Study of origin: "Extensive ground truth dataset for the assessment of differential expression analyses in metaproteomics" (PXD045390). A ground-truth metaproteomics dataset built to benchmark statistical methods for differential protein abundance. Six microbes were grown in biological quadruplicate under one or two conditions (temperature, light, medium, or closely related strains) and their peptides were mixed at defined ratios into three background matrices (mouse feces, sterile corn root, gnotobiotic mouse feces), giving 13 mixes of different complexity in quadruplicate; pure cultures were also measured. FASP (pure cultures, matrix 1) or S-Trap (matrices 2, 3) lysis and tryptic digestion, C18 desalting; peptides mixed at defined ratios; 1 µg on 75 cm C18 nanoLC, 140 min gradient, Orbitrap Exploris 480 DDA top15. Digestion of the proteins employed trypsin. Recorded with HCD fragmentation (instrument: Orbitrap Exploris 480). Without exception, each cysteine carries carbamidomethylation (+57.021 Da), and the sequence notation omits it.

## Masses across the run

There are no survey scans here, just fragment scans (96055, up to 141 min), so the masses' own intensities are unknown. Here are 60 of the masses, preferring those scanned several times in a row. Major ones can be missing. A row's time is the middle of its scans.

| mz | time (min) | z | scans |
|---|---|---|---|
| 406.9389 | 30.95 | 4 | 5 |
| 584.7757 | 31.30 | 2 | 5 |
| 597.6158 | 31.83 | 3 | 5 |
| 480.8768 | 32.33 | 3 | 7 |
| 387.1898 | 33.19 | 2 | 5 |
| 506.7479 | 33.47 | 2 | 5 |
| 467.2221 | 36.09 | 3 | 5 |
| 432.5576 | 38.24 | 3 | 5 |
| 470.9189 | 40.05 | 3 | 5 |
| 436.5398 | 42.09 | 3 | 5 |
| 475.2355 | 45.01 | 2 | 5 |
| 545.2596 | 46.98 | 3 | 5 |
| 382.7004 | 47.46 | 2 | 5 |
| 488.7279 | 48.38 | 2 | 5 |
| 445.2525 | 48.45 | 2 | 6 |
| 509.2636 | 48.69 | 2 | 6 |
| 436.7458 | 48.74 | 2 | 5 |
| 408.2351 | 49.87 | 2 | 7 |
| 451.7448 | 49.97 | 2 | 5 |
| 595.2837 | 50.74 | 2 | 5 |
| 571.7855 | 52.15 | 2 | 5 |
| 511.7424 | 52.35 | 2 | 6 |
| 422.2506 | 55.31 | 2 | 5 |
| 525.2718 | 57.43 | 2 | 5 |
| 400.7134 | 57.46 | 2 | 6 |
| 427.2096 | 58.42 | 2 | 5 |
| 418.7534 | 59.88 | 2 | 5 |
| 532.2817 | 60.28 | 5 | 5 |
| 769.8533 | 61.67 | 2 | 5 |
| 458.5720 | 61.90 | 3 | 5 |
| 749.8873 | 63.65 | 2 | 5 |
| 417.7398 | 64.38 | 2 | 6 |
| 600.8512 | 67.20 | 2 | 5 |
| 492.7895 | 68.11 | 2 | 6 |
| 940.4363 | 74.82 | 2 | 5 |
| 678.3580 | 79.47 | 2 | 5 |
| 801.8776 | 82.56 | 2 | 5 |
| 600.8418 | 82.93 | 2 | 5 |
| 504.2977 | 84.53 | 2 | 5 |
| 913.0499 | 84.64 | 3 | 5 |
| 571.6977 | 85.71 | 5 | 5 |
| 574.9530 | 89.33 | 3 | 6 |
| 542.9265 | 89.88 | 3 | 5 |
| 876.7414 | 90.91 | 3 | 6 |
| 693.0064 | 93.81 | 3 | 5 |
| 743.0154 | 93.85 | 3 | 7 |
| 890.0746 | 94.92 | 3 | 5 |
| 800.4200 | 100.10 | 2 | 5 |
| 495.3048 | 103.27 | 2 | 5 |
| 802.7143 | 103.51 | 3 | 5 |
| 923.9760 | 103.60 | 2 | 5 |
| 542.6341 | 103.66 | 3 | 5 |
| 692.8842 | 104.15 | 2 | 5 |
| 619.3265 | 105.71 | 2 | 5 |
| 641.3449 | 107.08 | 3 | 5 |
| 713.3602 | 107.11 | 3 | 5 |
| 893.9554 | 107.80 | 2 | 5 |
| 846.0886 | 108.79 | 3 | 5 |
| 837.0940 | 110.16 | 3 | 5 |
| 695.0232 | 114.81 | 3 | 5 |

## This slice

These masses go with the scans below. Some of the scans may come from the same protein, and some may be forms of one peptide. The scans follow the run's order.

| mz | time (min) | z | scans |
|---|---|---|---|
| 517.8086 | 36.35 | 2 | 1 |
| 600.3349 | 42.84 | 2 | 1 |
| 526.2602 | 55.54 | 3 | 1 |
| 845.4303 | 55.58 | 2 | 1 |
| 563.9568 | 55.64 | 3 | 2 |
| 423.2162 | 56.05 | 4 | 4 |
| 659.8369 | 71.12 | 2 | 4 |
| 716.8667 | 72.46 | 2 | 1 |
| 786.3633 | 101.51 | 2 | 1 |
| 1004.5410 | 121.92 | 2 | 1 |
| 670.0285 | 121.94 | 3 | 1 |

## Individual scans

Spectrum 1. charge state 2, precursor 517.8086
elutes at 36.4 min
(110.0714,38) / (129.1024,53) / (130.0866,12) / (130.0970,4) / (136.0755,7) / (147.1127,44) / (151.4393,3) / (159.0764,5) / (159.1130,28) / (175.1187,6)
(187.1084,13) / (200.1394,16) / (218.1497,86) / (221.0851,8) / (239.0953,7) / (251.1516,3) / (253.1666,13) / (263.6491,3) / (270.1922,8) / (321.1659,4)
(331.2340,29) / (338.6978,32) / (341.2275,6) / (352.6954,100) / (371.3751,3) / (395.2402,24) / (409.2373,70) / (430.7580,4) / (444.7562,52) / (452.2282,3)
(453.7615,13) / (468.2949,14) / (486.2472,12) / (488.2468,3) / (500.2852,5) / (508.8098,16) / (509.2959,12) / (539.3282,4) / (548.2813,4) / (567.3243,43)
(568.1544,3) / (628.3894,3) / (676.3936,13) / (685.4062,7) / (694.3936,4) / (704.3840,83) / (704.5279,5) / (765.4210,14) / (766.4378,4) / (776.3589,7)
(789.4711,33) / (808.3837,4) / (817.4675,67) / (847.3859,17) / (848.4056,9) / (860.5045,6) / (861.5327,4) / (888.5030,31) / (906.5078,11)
What each peak is:
mz,ion
147.11,y1 +K
218.15,y2 +A
331.23,y3 +L
468.29,y4 +H
694.39,y6 +PE
765.42,y7 +A
270.19,b2 +LR
341.23,b3 +A
567.32,b5 +PE
704.38,b6 +H
352.70,b6 2+
817.47,b7 +L
409.24,b7 2+
888.50,b8 +A
444.76,b8 2+
129.10,y1-H2O
130.09,y1-NH3
200.14,y2-H2O
253.17,b2-NH3
539.33,a5
789.47,a7
860.50,a8
509.30,precursor-NH3 2+
251.15,int HL
548.28,int PEHLA
110.07,imm. H
Rank 1: LRAPEHLAK
How sure: 99%
Alternative assignments: none in contention

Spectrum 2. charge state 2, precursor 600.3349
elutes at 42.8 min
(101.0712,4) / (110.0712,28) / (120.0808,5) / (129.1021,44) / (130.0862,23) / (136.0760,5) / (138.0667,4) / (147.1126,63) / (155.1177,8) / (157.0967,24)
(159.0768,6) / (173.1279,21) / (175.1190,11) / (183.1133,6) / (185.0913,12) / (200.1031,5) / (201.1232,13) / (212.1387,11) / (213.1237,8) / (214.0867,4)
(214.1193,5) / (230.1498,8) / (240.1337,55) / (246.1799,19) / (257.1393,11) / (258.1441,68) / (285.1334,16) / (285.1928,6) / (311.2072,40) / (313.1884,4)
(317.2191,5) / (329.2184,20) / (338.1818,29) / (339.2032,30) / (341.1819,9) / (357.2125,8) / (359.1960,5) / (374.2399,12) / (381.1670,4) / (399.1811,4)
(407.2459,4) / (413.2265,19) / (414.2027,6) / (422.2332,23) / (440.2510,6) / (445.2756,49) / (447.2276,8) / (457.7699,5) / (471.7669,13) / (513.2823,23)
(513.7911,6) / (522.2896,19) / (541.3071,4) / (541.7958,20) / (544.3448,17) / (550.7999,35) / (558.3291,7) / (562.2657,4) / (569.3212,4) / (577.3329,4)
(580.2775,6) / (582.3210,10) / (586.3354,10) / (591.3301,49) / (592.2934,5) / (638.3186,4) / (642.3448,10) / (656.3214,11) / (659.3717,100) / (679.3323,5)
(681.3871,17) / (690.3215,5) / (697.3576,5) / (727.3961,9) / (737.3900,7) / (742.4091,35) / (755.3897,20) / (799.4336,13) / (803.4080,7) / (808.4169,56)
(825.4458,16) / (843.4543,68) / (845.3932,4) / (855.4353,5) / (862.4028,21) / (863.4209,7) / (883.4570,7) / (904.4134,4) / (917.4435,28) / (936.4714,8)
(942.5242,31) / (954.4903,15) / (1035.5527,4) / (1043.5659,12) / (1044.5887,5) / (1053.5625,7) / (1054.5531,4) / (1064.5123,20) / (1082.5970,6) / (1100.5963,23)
What each peak is:
mz,ion
147.11,y1 +K
246.18,y2 +V
558.33,y5 +QPS
659.37,y6 +T
201.12,b2 +LS
440.25,b5 +APA
642.34,b7 +TT
954.49,b10 +QPS
1053.56,b11 +V
129.10,y1-H2O
130.09,y1-NH3
742.41,y7-H2O
183.11,b2-H2O
936.47,b10-H2O
1035.55,b11-H2O
173.13,a2
591.33,precursor-H2O 2+
240.13,int APA
341.18,int APAT
101.07,imm. Q
Rank 1: LSAPATTQPSVK
How sure: 50%
Alternative assignments: none in contention
Looks chimeric with: HFNIQDAGGSR [z=2] - y1 175.12, b2 285.13, y5 447.23, y7 690.32, y9 917.44, y10 1064.51

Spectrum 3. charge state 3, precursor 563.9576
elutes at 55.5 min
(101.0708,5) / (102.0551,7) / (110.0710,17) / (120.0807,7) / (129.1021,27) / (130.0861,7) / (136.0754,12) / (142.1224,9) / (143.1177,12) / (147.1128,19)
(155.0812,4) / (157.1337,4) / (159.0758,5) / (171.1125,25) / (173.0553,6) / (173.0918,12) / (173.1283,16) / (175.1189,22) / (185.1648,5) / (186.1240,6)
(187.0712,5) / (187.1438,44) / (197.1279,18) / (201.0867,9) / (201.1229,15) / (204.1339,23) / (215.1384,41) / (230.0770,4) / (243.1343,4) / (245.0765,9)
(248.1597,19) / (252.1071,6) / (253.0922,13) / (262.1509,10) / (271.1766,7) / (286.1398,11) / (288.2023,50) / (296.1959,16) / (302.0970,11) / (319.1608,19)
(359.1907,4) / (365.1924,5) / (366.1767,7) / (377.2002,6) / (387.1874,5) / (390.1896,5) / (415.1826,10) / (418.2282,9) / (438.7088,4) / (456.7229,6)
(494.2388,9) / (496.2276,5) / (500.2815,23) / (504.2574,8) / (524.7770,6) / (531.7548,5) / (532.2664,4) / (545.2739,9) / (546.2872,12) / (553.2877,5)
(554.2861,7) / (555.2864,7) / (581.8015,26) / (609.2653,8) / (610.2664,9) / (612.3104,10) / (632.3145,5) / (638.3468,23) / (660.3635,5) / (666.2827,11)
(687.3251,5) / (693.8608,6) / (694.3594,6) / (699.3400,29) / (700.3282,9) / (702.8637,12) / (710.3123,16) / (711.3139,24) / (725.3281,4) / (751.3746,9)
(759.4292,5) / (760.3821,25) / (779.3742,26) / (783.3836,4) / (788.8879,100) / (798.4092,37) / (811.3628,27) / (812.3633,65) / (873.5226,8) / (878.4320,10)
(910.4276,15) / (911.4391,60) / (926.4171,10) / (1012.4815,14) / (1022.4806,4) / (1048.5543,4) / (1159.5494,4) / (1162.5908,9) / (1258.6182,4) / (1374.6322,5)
What each peak is:
mz,ion
147.11,y1 +K
204.13,y2 +G
319.16,y3 +D
418.23,y4 +V
555.29,y5 +H
612.31,y6 +G
699.34,y7 +S
798.41,y8 +V
1048.55,y10 +HI
524.78,y10 2+
553.29,y11 2+ +G
1162.59,y12 +G
581.80,y12 2+
638.35,y13 2+ +L
702.86,y14 2+ +E
760.38,y15 2+ +D
788.89,y16 2+ +G
171.11,b2 +IG
286.14,b3 +D
415.18,b4 +E
779.37,b8
390.19,b8 2+
129.10,y1-H2O
130.09,y1-NH3
186.12,y2-H2O
693.86,y14-H2O 2+
694.36,y14-NH3 2+
751.37,y15-H2O 2+
143.12,a2
387.19,a4
252.11,int GGH
302.10,int GDE
365.19,int LGGH
102.06,imm. E
110.07,imm. H
Rank 1: IGDELGGHIVSGHVDGK
How sure: 99%
Alternative assignments: none in contention
Looks chimeric with: LTVTTDSMTR [z=2] - y1 175.12, b2 215.14, y4 494.24, y5 609.27, y6 710.31, y7 811.36, y8 910.43

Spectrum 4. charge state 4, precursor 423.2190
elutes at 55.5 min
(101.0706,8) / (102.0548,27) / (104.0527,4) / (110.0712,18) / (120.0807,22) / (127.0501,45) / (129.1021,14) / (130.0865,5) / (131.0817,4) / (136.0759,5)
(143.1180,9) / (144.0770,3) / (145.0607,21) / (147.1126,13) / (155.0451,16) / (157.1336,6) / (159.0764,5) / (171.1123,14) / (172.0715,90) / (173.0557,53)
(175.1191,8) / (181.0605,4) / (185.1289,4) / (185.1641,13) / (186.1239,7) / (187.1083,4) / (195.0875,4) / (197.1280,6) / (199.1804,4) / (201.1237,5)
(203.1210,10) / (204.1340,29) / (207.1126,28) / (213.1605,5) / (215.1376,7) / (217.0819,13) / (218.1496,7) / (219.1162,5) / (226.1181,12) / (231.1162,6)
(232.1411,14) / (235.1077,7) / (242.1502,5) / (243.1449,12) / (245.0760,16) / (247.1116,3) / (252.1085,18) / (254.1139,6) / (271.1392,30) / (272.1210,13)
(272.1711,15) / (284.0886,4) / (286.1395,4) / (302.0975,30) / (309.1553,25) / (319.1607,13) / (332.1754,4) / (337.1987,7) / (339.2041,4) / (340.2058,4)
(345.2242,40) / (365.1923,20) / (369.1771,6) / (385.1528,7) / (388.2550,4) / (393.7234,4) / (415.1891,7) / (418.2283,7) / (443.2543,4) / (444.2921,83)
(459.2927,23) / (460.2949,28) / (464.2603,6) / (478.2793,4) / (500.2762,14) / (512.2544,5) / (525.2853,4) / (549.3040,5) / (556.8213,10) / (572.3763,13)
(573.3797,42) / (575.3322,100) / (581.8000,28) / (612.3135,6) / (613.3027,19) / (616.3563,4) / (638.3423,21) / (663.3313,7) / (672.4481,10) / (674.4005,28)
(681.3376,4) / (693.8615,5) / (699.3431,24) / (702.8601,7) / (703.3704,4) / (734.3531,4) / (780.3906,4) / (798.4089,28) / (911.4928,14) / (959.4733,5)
Same neutral mass as scan 3, at another charge and at about the same time. Recurring here: scan 3's y3, y4, y6, y7, y8, y12 2+, y13 2+ and y14 2+.
What each peak is:
mz,ion
147.11,y1 +K
204.13,y2 +G
319.16,y3 +D
418.23,y4 +V
612.31,y6 +GH
699.34,y7 +S
798.41,y8 +V
911.49,y9 +I
581.80,y12 2+ +GGH
638.34,y13 2+ +L
702.86,y14 2+ +E
171.11,b2 +IG
286.14,b3 +D
129.10,y1-H2O
130.09,y1-NH3
186.12,y2-H2O
187.11,y2-NH3
693.86,y14-H2O 2+
143.12,a2
102.05,imm. E
110.07,imm. H
Rank 1: IGDELGGHIVSGHVDGK
How sure: 99%
Alternative assignments: none in contention
Looks chimeric with: GNVMVIGR [z=2] - b2 172.07, y1 175.12, y2 232.14, b3 271.14, y3 345.22, y4 444.29, y5 575.33, y6 674.40

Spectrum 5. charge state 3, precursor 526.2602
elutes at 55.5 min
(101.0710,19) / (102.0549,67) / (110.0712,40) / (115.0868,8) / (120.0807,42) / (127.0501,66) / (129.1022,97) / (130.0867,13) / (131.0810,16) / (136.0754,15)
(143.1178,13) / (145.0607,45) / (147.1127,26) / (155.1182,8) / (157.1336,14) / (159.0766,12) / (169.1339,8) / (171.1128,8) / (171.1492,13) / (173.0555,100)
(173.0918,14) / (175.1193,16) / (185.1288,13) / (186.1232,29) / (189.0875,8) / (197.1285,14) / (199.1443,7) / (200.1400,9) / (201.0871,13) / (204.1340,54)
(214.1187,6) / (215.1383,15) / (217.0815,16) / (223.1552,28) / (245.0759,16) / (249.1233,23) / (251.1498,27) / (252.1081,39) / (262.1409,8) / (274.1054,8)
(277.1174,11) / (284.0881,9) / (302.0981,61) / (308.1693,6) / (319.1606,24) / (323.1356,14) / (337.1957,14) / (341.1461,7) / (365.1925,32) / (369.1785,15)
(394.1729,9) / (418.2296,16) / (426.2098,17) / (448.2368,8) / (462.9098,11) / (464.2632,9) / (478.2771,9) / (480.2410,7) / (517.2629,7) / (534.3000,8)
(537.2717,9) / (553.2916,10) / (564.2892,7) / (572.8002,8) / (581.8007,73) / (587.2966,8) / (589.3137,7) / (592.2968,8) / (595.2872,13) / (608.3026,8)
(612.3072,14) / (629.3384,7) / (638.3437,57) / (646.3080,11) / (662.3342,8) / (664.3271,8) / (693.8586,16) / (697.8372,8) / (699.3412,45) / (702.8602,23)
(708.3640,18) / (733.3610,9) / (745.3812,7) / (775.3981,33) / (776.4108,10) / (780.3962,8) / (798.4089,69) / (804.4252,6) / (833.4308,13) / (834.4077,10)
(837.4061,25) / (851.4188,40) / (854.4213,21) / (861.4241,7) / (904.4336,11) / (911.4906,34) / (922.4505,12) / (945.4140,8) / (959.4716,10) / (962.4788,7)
Relative to scan 4, the neutral mass is about 113.09 Da lighter. The peaks in common include that scan's y4, y6, y7, y8, y9, y12 2+, y13 2+ and y14 2+. Shifted by that mass: that scan's b3 to 173.06 (b2 here).
What each peak is:
mz,ion
147.11,y1 +K
204.13,y2 +G
319.16,y3 +D
418.23,y4 +V
612.31,y6 +GH
699.34,y7 +S
798.41,y8 +V
911.49,y9 +I
553.29,y11 2+ +GH
581.80,y12 2+ +G
638.34,y13 2+ +L
702.86,y14 2+ +E
173.06,b2 +GD
302.10,b3 +E
129.10,y1-H2O
130.09,y1-NH3
186.12,y2-H2O
537.27,y5-H2O
595.29,y6-NH3
780.40,y8-H2O
572.80,y12-H2O 2+
629.34,y13-H2O 2+
693.86,y14-H2O 2+
284.09,b3-H2O
145.06,a2
274.11,a3
252.11,int GGH
308.17,int GHI
365.19,int LGGH
102.05,imm. E
110.07,imm. H
Rank 1: GDELGGHIVSGHVDGK
How sure: 99%
Alternative assignments: none in contention

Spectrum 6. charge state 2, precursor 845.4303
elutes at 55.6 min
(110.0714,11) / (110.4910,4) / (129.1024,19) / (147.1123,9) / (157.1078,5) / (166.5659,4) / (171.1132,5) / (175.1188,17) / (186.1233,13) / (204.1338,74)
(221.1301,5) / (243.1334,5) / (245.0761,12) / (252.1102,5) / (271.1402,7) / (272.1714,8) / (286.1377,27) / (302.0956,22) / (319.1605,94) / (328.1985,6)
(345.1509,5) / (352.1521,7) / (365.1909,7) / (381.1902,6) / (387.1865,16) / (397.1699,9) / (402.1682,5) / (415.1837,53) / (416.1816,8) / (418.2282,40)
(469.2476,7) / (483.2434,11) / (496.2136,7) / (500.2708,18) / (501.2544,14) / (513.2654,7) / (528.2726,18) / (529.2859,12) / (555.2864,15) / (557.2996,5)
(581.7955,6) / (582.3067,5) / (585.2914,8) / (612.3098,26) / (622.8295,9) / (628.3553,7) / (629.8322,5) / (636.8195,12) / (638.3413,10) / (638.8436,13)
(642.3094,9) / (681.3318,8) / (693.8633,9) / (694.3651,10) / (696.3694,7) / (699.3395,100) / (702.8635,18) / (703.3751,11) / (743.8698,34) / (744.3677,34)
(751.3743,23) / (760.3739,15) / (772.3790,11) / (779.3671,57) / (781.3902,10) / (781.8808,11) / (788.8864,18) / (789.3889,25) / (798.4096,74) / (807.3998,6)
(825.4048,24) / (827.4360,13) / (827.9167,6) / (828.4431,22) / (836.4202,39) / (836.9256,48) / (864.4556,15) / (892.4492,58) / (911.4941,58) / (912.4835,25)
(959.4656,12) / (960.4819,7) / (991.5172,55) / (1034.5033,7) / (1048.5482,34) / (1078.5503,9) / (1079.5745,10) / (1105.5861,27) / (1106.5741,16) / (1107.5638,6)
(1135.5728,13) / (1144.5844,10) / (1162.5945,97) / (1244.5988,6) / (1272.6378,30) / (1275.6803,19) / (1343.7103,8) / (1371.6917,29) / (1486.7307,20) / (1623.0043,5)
The same neutral mass as scan 4, in a different charge state and at about the same time. Shared peaks include scan 4's y4, y6, y7, y8, y9, y12 2+, y13 2+ and y14 2+.
What each peak is:
mz,ion
147.11,y1 +K
204.13,y2 +G
319.16,y3 +D
418.23,y4 +V
555.29,y5 +H
612.31,y6 +G
699.34,y7 +S
798.41,y8 +V
911.49,y9 +I
1048.55,y10 +H
1105.59,y11 +G
1162.59,y12 +G
581.80,y12 2+
1275.68,y13 +L
638.34,y13 2+
702.86,y14 2+ +E
760.37,y15 2+ +D
788.89,y16 2+ +G
171.11,b2 +IG
286.14,b3 +D
415.18,b4 +E
528.27,b5 +L
585.29,b6 +G
642.31,b7 +G
779.37,b8 +H
892.45,b9 +I
991.52,b10 +V
1078.55,b11 +S
1135.57,b12 +G
1272.64,b13 +H
636.82,b13 2+
1371.69,b14 +V
1486.73,b15 +D
743.87,b15 2+
772.38,b16 2+ +G
129.10,y1-H2O
186.12,y2-H2O
681.33,y7-H2O
781.39,y8-NH3
1144.58,y12-H2O
629.83,y13-NH3 2+
693.86,y14-H2O 2+
751.37,y15-H2O 2+
397.17,b4-H2O
387.19,a4
500.27,a5
864.46,a9
1343.71,a14
836.42,precursor-H2O 2+
836.93,precursor-NH3 2+
243.13,int EL
245.08,int DE
252.11,int GGH
302.10,int GDE
365.19,int LGGH
381.19,int VSGH
110.07,imm. H
638.84,y13 2+ M+1
694.37,y14-H2O 2+ M+1
744.37,b15 2+ M+1
789.39,y16 2+ M+1
Rank 1: IGDELGGHIVSGHVDGK
How sure: 99%
Alternative assignments: none in contention

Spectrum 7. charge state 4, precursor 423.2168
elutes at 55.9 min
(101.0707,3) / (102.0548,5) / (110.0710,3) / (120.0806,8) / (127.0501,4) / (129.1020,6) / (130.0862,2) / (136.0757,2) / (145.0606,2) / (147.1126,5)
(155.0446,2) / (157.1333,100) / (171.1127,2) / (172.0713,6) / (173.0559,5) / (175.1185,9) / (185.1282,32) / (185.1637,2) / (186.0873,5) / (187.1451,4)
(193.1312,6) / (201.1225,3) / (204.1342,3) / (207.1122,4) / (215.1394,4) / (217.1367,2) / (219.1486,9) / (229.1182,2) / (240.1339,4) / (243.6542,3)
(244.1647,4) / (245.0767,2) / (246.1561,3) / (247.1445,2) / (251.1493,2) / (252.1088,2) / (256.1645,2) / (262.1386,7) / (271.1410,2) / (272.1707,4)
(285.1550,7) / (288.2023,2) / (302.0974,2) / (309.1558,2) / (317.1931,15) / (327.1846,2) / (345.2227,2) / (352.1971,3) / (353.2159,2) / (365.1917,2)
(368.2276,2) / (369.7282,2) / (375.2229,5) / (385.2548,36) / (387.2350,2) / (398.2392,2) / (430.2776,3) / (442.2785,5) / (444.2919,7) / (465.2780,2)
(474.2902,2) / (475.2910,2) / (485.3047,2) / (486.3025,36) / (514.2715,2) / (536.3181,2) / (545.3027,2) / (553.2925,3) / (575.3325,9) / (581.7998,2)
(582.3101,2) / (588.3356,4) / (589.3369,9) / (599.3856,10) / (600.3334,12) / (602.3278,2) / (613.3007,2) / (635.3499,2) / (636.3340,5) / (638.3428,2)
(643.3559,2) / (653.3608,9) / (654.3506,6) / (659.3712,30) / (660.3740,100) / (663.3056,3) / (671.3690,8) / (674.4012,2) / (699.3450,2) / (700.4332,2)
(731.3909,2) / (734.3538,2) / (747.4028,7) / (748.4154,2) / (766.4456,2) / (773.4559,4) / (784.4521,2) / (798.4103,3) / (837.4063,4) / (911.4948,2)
Same neutral mass as scan 6, in a different charge state and at about the same time. The peaks in common include scan 6's b2, y1, y2, y7, y8, y9, y12 2+ and y13 2+.
What each peak is:
mz,ion
147.11,y1 +K
204.13,y2 +G
699.35,y7
798.41,y8 +V
911.49,y9 +I
553.29,y11 2+ +GH
581.80,y12 2+ +G
638.34,y13 2+ +L
171.11,b2 +IG
129.10,y1-H2O
130.09,y1-NH3
102.05,imm. E
110.07,imm. H
Rank 1: IGDELGGHIVSGHVDGK
How sure: 90%
Alternative assignments: none in contention
Looks chimeric with: GNVMVIGR [z=2] - b2 172.07, y1 175.12, b3 271.14, y3 345.22, y4 444.29, y5 575.33, y6 674.40

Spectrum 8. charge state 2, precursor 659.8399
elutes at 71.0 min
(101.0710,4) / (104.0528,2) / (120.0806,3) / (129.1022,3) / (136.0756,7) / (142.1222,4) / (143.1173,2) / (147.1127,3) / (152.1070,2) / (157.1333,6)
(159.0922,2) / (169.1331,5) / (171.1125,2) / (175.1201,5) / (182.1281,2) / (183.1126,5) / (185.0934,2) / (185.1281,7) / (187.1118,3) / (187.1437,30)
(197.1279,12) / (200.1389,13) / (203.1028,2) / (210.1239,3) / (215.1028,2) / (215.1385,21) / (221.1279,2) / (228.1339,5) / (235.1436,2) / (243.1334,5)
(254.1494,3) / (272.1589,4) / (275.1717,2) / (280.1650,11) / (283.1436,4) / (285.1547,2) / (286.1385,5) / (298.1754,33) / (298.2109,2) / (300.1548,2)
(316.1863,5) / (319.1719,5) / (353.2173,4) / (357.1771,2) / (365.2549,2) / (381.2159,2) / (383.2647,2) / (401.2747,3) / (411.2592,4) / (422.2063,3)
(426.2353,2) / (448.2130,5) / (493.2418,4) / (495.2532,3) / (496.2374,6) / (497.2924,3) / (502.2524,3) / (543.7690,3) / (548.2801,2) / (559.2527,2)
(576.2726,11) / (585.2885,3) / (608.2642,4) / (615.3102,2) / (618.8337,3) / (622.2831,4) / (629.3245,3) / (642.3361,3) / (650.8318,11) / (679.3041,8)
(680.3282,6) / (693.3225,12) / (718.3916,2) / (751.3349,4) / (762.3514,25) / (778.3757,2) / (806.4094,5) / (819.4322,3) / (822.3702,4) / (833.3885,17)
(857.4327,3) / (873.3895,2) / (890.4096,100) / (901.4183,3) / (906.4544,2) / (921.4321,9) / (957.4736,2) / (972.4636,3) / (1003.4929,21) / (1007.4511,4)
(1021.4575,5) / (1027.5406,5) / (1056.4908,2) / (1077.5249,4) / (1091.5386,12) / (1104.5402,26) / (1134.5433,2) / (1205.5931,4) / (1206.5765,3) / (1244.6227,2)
What each peak is:
mz,ion
175.12,y1 +R
319.17,y3 +GS
448.21,y4 +E
576.27,y5 +Q
762.35,y6 +W
833.39,y7 +A
890.41,y8 +G
1003.49,y9 +I
502.25,y9 2+
1104.54,y10 +T
1205.59,y11 +T
215.14,b2 +LT
316.19,b3 +T
873.39,y8-NH3
493.24,y9-H2O 2+
543.77,y10-H2O 2+
197.13,b2-H2O
298.18,b3-H2O
411.26,b4-H2O
187.14,a2
650.83,precursor-H2O 2+
143.12,int IG-CO
171.11,int IG
185.09,int TT-H2O
203.10,int TT
254.15,int TIG-H2O
272.16,int TIG
101.07,imm. Q
159.09,imm. W
Rank 1: LTTIGAWQEGSR
How sure: 99%
Alternative assignments: none in contention
Looks chimeric with: QVGLDIAEAM[+15.9949]QK [z=2] - y1 147.11, b2 228.13, y2 275.17, b3 285.15, y3 422.21, y5 622.28, y6 693.32, y7 806.41, y8 921.43, y10 1091.54

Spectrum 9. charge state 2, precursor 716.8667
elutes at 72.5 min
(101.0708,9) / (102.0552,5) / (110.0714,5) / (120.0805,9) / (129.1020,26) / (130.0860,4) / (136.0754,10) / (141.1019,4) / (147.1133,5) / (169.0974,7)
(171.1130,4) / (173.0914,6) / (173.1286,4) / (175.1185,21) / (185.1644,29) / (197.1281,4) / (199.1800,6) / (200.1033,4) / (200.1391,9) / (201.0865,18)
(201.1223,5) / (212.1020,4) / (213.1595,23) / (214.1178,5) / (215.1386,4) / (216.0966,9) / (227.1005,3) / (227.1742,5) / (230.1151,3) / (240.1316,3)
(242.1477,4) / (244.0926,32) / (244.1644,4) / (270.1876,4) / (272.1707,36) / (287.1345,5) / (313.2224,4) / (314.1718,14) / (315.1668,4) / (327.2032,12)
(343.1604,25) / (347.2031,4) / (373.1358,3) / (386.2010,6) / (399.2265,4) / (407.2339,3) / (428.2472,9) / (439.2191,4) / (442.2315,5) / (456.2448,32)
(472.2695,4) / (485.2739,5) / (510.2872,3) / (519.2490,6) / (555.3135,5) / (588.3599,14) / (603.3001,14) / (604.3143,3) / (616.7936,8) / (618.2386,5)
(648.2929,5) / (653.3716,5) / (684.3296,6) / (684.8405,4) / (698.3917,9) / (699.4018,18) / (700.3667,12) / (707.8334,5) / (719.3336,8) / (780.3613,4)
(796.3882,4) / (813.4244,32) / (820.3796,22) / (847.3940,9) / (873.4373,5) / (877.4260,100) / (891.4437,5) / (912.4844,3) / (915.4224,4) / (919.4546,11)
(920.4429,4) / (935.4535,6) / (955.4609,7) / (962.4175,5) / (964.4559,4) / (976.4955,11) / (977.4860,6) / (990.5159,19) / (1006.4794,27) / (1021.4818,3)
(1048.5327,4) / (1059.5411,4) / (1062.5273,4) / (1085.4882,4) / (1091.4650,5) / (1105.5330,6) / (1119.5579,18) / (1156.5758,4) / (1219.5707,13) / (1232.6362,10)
What each peak is:
mz,ion
175.12,y1 +R
347.20,y3 +AT
519.25,y5 +GD
648.29,y6 +E
719.33,y7 +A
820.38,y8 +T
919.45,y9 +V
1006.48,y10 +S
1119.56,y11 +L
1232.64,y12 +I
201.09,b2 +AE
314.17,b3 +I
173.09,a2
102.06,imm. E
Rank 1: AEILSVTAEGDATR
How sure: 99%
Alternative assignments: none in contention

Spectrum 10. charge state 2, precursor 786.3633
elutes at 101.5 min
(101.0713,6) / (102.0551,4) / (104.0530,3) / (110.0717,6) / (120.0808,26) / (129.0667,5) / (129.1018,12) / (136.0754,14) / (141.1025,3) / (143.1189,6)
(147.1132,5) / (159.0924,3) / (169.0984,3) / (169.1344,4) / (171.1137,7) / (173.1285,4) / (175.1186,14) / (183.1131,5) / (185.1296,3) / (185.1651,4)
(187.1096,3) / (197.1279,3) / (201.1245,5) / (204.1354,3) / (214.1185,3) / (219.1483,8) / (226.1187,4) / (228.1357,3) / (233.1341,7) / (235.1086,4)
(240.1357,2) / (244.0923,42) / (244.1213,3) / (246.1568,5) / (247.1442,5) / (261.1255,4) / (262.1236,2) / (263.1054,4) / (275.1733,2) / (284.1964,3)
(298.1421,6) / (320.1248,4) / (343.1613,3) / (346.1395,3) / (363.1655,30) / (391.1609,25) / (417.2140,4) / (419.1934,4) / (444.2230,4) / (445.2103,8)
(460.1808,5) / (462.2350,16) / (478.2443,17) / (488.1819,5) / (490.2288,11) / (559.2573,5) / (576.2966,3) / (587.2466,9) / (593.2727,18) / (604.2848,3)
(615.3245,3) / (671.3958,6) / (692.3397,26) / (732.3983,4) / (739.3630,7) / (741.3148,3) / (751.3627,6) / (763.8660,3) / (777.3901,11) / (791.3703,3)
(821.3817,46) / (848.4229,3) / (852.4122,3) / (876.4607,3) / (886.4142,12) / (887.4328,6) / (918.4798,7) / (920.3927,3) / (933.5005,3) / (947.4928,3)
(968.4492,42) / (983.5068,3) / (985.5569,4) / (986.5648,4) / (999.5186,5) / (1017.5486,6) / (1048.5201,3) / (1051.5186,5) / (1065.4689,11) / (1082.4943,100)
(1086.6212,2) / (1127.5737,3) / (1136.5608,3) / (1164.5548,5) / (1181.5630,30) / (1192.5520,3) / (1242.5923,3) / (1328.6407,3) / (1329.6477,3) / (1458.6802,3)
What each peak is:
mz,ion
175.12,y1 +R
246.16,y2 +A
478.24,y4 +TM
593.27,y5 +D
692.34,y6 +V
821.38,y7 +E
968.45,y8 +F
1082.49,y9 +N
1181.56,y10 +V
1328.64,y11 +F
129.07,b2 +AG
244.09,b3 +D
391.16,b4 +F
490.23,b5 +V
1065.47,y9-NH3
587.25,b6-NH3
101.07,a2
363.17,a4
462.24,a5
214.12,int VN
219.15,int FV-CO
247.14,int FV
320.12,int GDF
419.19,int GDFV
102.06,imm. E
104.05,imm. M
120.08,imm. F
1329.65,y11 M+1
Rank 1: AGDFVNFEVDTMAR
How sure: 99%
Alternative assignments: none in contention

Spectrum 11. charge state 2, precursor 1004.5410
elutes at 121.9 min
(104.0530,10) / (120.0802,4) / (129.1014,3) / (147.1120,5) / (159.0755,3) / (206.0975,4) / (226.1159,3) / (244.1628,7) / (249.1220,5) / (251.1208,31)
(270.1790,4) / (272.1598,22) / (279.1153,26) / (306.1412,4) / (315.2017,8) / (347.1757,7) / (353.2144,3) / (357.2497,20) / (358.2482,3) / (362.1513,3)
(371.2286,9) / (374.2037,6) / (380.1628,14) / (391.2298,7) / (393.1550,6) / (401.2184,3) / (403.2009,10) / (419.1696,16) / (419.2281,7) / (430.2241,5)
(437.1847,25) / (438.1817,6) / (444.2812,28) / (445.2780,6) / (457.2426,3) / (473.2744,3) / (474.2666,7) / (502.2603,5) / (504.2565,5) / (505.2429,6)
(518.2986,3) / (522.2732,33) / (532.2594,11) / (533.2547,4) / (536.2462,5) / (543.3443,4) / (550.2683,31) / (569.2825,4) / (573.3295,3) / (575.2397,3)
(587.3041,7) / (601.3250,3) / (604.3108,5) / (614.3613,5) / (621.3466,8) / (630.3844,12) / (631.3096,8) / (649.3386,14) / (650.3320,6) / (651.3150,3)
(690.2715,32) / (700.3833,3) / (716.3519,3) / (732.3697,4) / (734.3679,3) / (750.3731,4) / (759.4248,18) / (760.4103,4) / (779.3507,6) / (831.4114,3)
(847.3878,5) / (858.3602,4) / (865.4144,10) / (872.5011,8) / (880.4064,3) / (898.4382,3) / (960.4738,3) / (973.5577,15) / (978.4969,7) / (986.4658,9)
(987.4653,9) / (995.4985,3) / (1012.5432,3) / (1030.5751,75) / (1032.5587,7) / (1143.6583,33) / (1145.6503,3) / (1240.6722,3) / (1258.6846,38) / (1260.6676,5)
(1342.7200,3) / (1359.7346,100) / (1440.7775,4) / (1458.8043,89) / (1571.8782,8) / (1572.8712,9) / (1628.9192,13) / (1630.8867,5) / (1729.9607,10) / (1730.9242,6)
What each peak is:
mz,ion
147.11,y1 +K
357.25,y3 +PL
444.28,y4 +S
543.34,y5 +V
630.38,y6 +S
759.42,y7 +E
872.50,y8 +I
973.56,y9 +T
1030.58,y10 +G
1143.66,y11 +I
1258.68,y12 +D
1359.73,y13 +T
1458.80,y14 +V
1571.88,y15 +I
1628.92,y16 +G
1729.96,y17 +T
279.12,b2 +MF
380.16,b3 +T
437.18,b4 +G
550.27,b5 +I
649.34,b6 +V
865.41,b8 +TD
978.50,b9 +I
129.10,y1-H2O
1240.67,y12-H2O
1342.72,y13-NH3
1440.78,y14-H2O
362.15,b3-H2O
419.17,b4-H2O
532.26,b5-H2O
732.37,b7-H2O
960.47,b9-H2O
251.12,a2
522.27,a5
621.35,a6
159.08,int TG
249.12,int FT
270.18,int GIV
272.16,int TGI
371.23,int TGIV
419.23,int FTGI
104.05,imm. M
120.08,imm. F
1572.87,y15 M+1
Rank 1: MFTGIVTDIGTIESVSPLK
How sure: 99%
Alternative assignments: none in contention

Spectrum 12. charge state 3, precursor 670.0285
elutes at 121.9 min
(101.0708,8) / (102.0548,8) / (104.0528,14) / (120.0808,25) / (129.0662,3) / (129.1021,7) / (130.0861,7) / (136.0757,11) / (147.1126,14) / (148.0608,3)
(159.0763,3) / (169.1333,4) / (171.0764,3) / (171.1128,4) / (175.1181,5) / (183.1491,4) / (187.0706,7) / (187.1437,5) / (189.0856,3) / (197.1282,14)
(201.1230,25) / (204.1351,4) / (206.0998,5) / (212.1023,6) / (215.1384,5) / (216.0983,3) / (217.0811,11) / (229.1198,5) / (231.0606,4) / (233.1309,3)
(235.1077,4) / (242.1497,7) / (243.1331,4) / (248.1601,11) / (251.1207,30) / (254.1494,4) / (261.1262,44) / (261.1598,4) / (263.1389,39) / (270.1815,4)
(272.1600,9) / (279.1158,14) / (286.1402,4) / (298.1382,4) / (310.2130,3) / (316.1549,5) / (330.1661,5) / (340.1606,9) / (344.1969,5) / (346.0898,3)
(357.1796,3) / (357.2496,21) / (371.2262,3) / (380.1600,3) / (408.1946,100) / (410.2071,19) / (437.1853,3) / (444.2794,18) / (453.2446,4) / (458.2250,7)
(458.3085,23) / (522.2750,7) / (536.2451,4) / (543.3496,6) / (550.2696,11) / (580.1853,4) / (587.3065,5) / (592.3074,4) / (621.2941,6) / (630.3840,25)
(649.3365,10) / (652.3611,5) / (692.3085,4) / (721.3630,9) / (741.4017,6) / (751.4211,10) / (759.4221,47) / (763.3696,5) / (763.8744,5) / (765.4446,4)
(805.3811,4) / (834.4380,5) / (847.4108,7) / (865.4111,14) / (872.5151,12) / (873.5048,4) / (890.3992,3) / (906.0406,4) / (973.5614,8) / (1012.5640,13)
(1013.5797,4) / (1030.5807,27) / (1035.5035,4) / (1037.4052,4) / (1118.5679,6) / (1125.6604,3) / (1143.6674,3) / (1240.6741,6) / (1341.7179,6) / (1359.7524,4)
Same neutral mass as scan 11, at another charge and at about the same time. Recurring here: scan 11's y5, y6, y7, y8, y9, y10, y11 and y13.
What each peak is:
mz,ion
147.11,y1 +K
357.25,y3 +PL
444.28,y4 +S
543.35,y5 +V
630.38,y6 +S
759.42,y7 +E
872.52,y8 +I
973.56,y9 +T
1030.58,y10 +G
1143.67,y11 +I
1359.75,y13 +TD
279.12,b2 +MF
380.16,b3 +T
437.19,b4 +G
550.27,b5 +I
649.34,b6 +V
865.41,b8 +TD
1035.50,b10 +IG
129.10,y1-H2O
130.09,y1-NH3
741.40,y7-H2O
1012.56,y10-H2O
1125.66,y11-H2O
1240.67,y12-H2O
1341.72,y13-H2O
847.41,b8-H2O
1118.57,b11-H2O
251.12,a2
522.28,a5
254.15,int TGI-H2O
270.18,int GIV
272.16,int TGI
286.14,int DIG
330.17,int TDI
371.23,int TGIV
102.05,imm. E
104.05,imm. M
120.08,imm. F
Rank 1: MFTGIVTDIGTIESVSPLK
How sure: 99%
Alternative assignments: none in contention

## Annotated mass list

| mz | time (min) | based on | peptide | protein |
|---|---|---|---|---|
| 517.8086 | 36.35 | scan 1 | LRAPEHLAK | ribC |
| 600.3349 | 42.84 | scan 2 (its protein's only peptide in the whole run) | LSAPATTQPSVK (uncertain) | PLP-dependent aminotransferase family protein (A0A7J5JJE3), if the peptide is right (rests on one peptide) |
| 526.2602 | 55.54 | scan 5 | GDELGGHIVSGHVDGK | ribC |
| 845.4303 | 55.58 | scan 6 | IGDELGGHIVSGHVDGK | ribC |
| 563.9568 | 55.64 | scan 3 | IGDELGGHIVSGHVDGK | ribC |
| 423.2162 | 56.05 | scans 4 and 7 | IGDELGGHIVSGHVDGK | ribC |
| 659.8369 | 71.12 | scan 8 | LTTIGAWQEGSR | ribC |
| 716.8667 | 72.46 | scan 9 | AEILSVTAEGDATR | ribC |
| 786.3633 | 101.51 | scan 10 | AGDFVNFEVDTMAR | ribC |
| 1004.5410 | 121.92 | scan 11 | MFTGIVTDIGTIESVSPLK | ribC |
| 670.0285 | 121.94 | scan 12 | MFTGIVTDIGTIESVSPLK | ribC |

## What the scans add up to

- Scans 1, 3, 4, 5, 6, 7, 8, 9, 10, 11 and 12: 7 peptides of Riboflavin synthase (ribC, Q1MIU3, Rhizobium johnstonii). These scans cover residues 2-20, 75-86, 95-125, 128-136 and 180-193 of its 204 residues.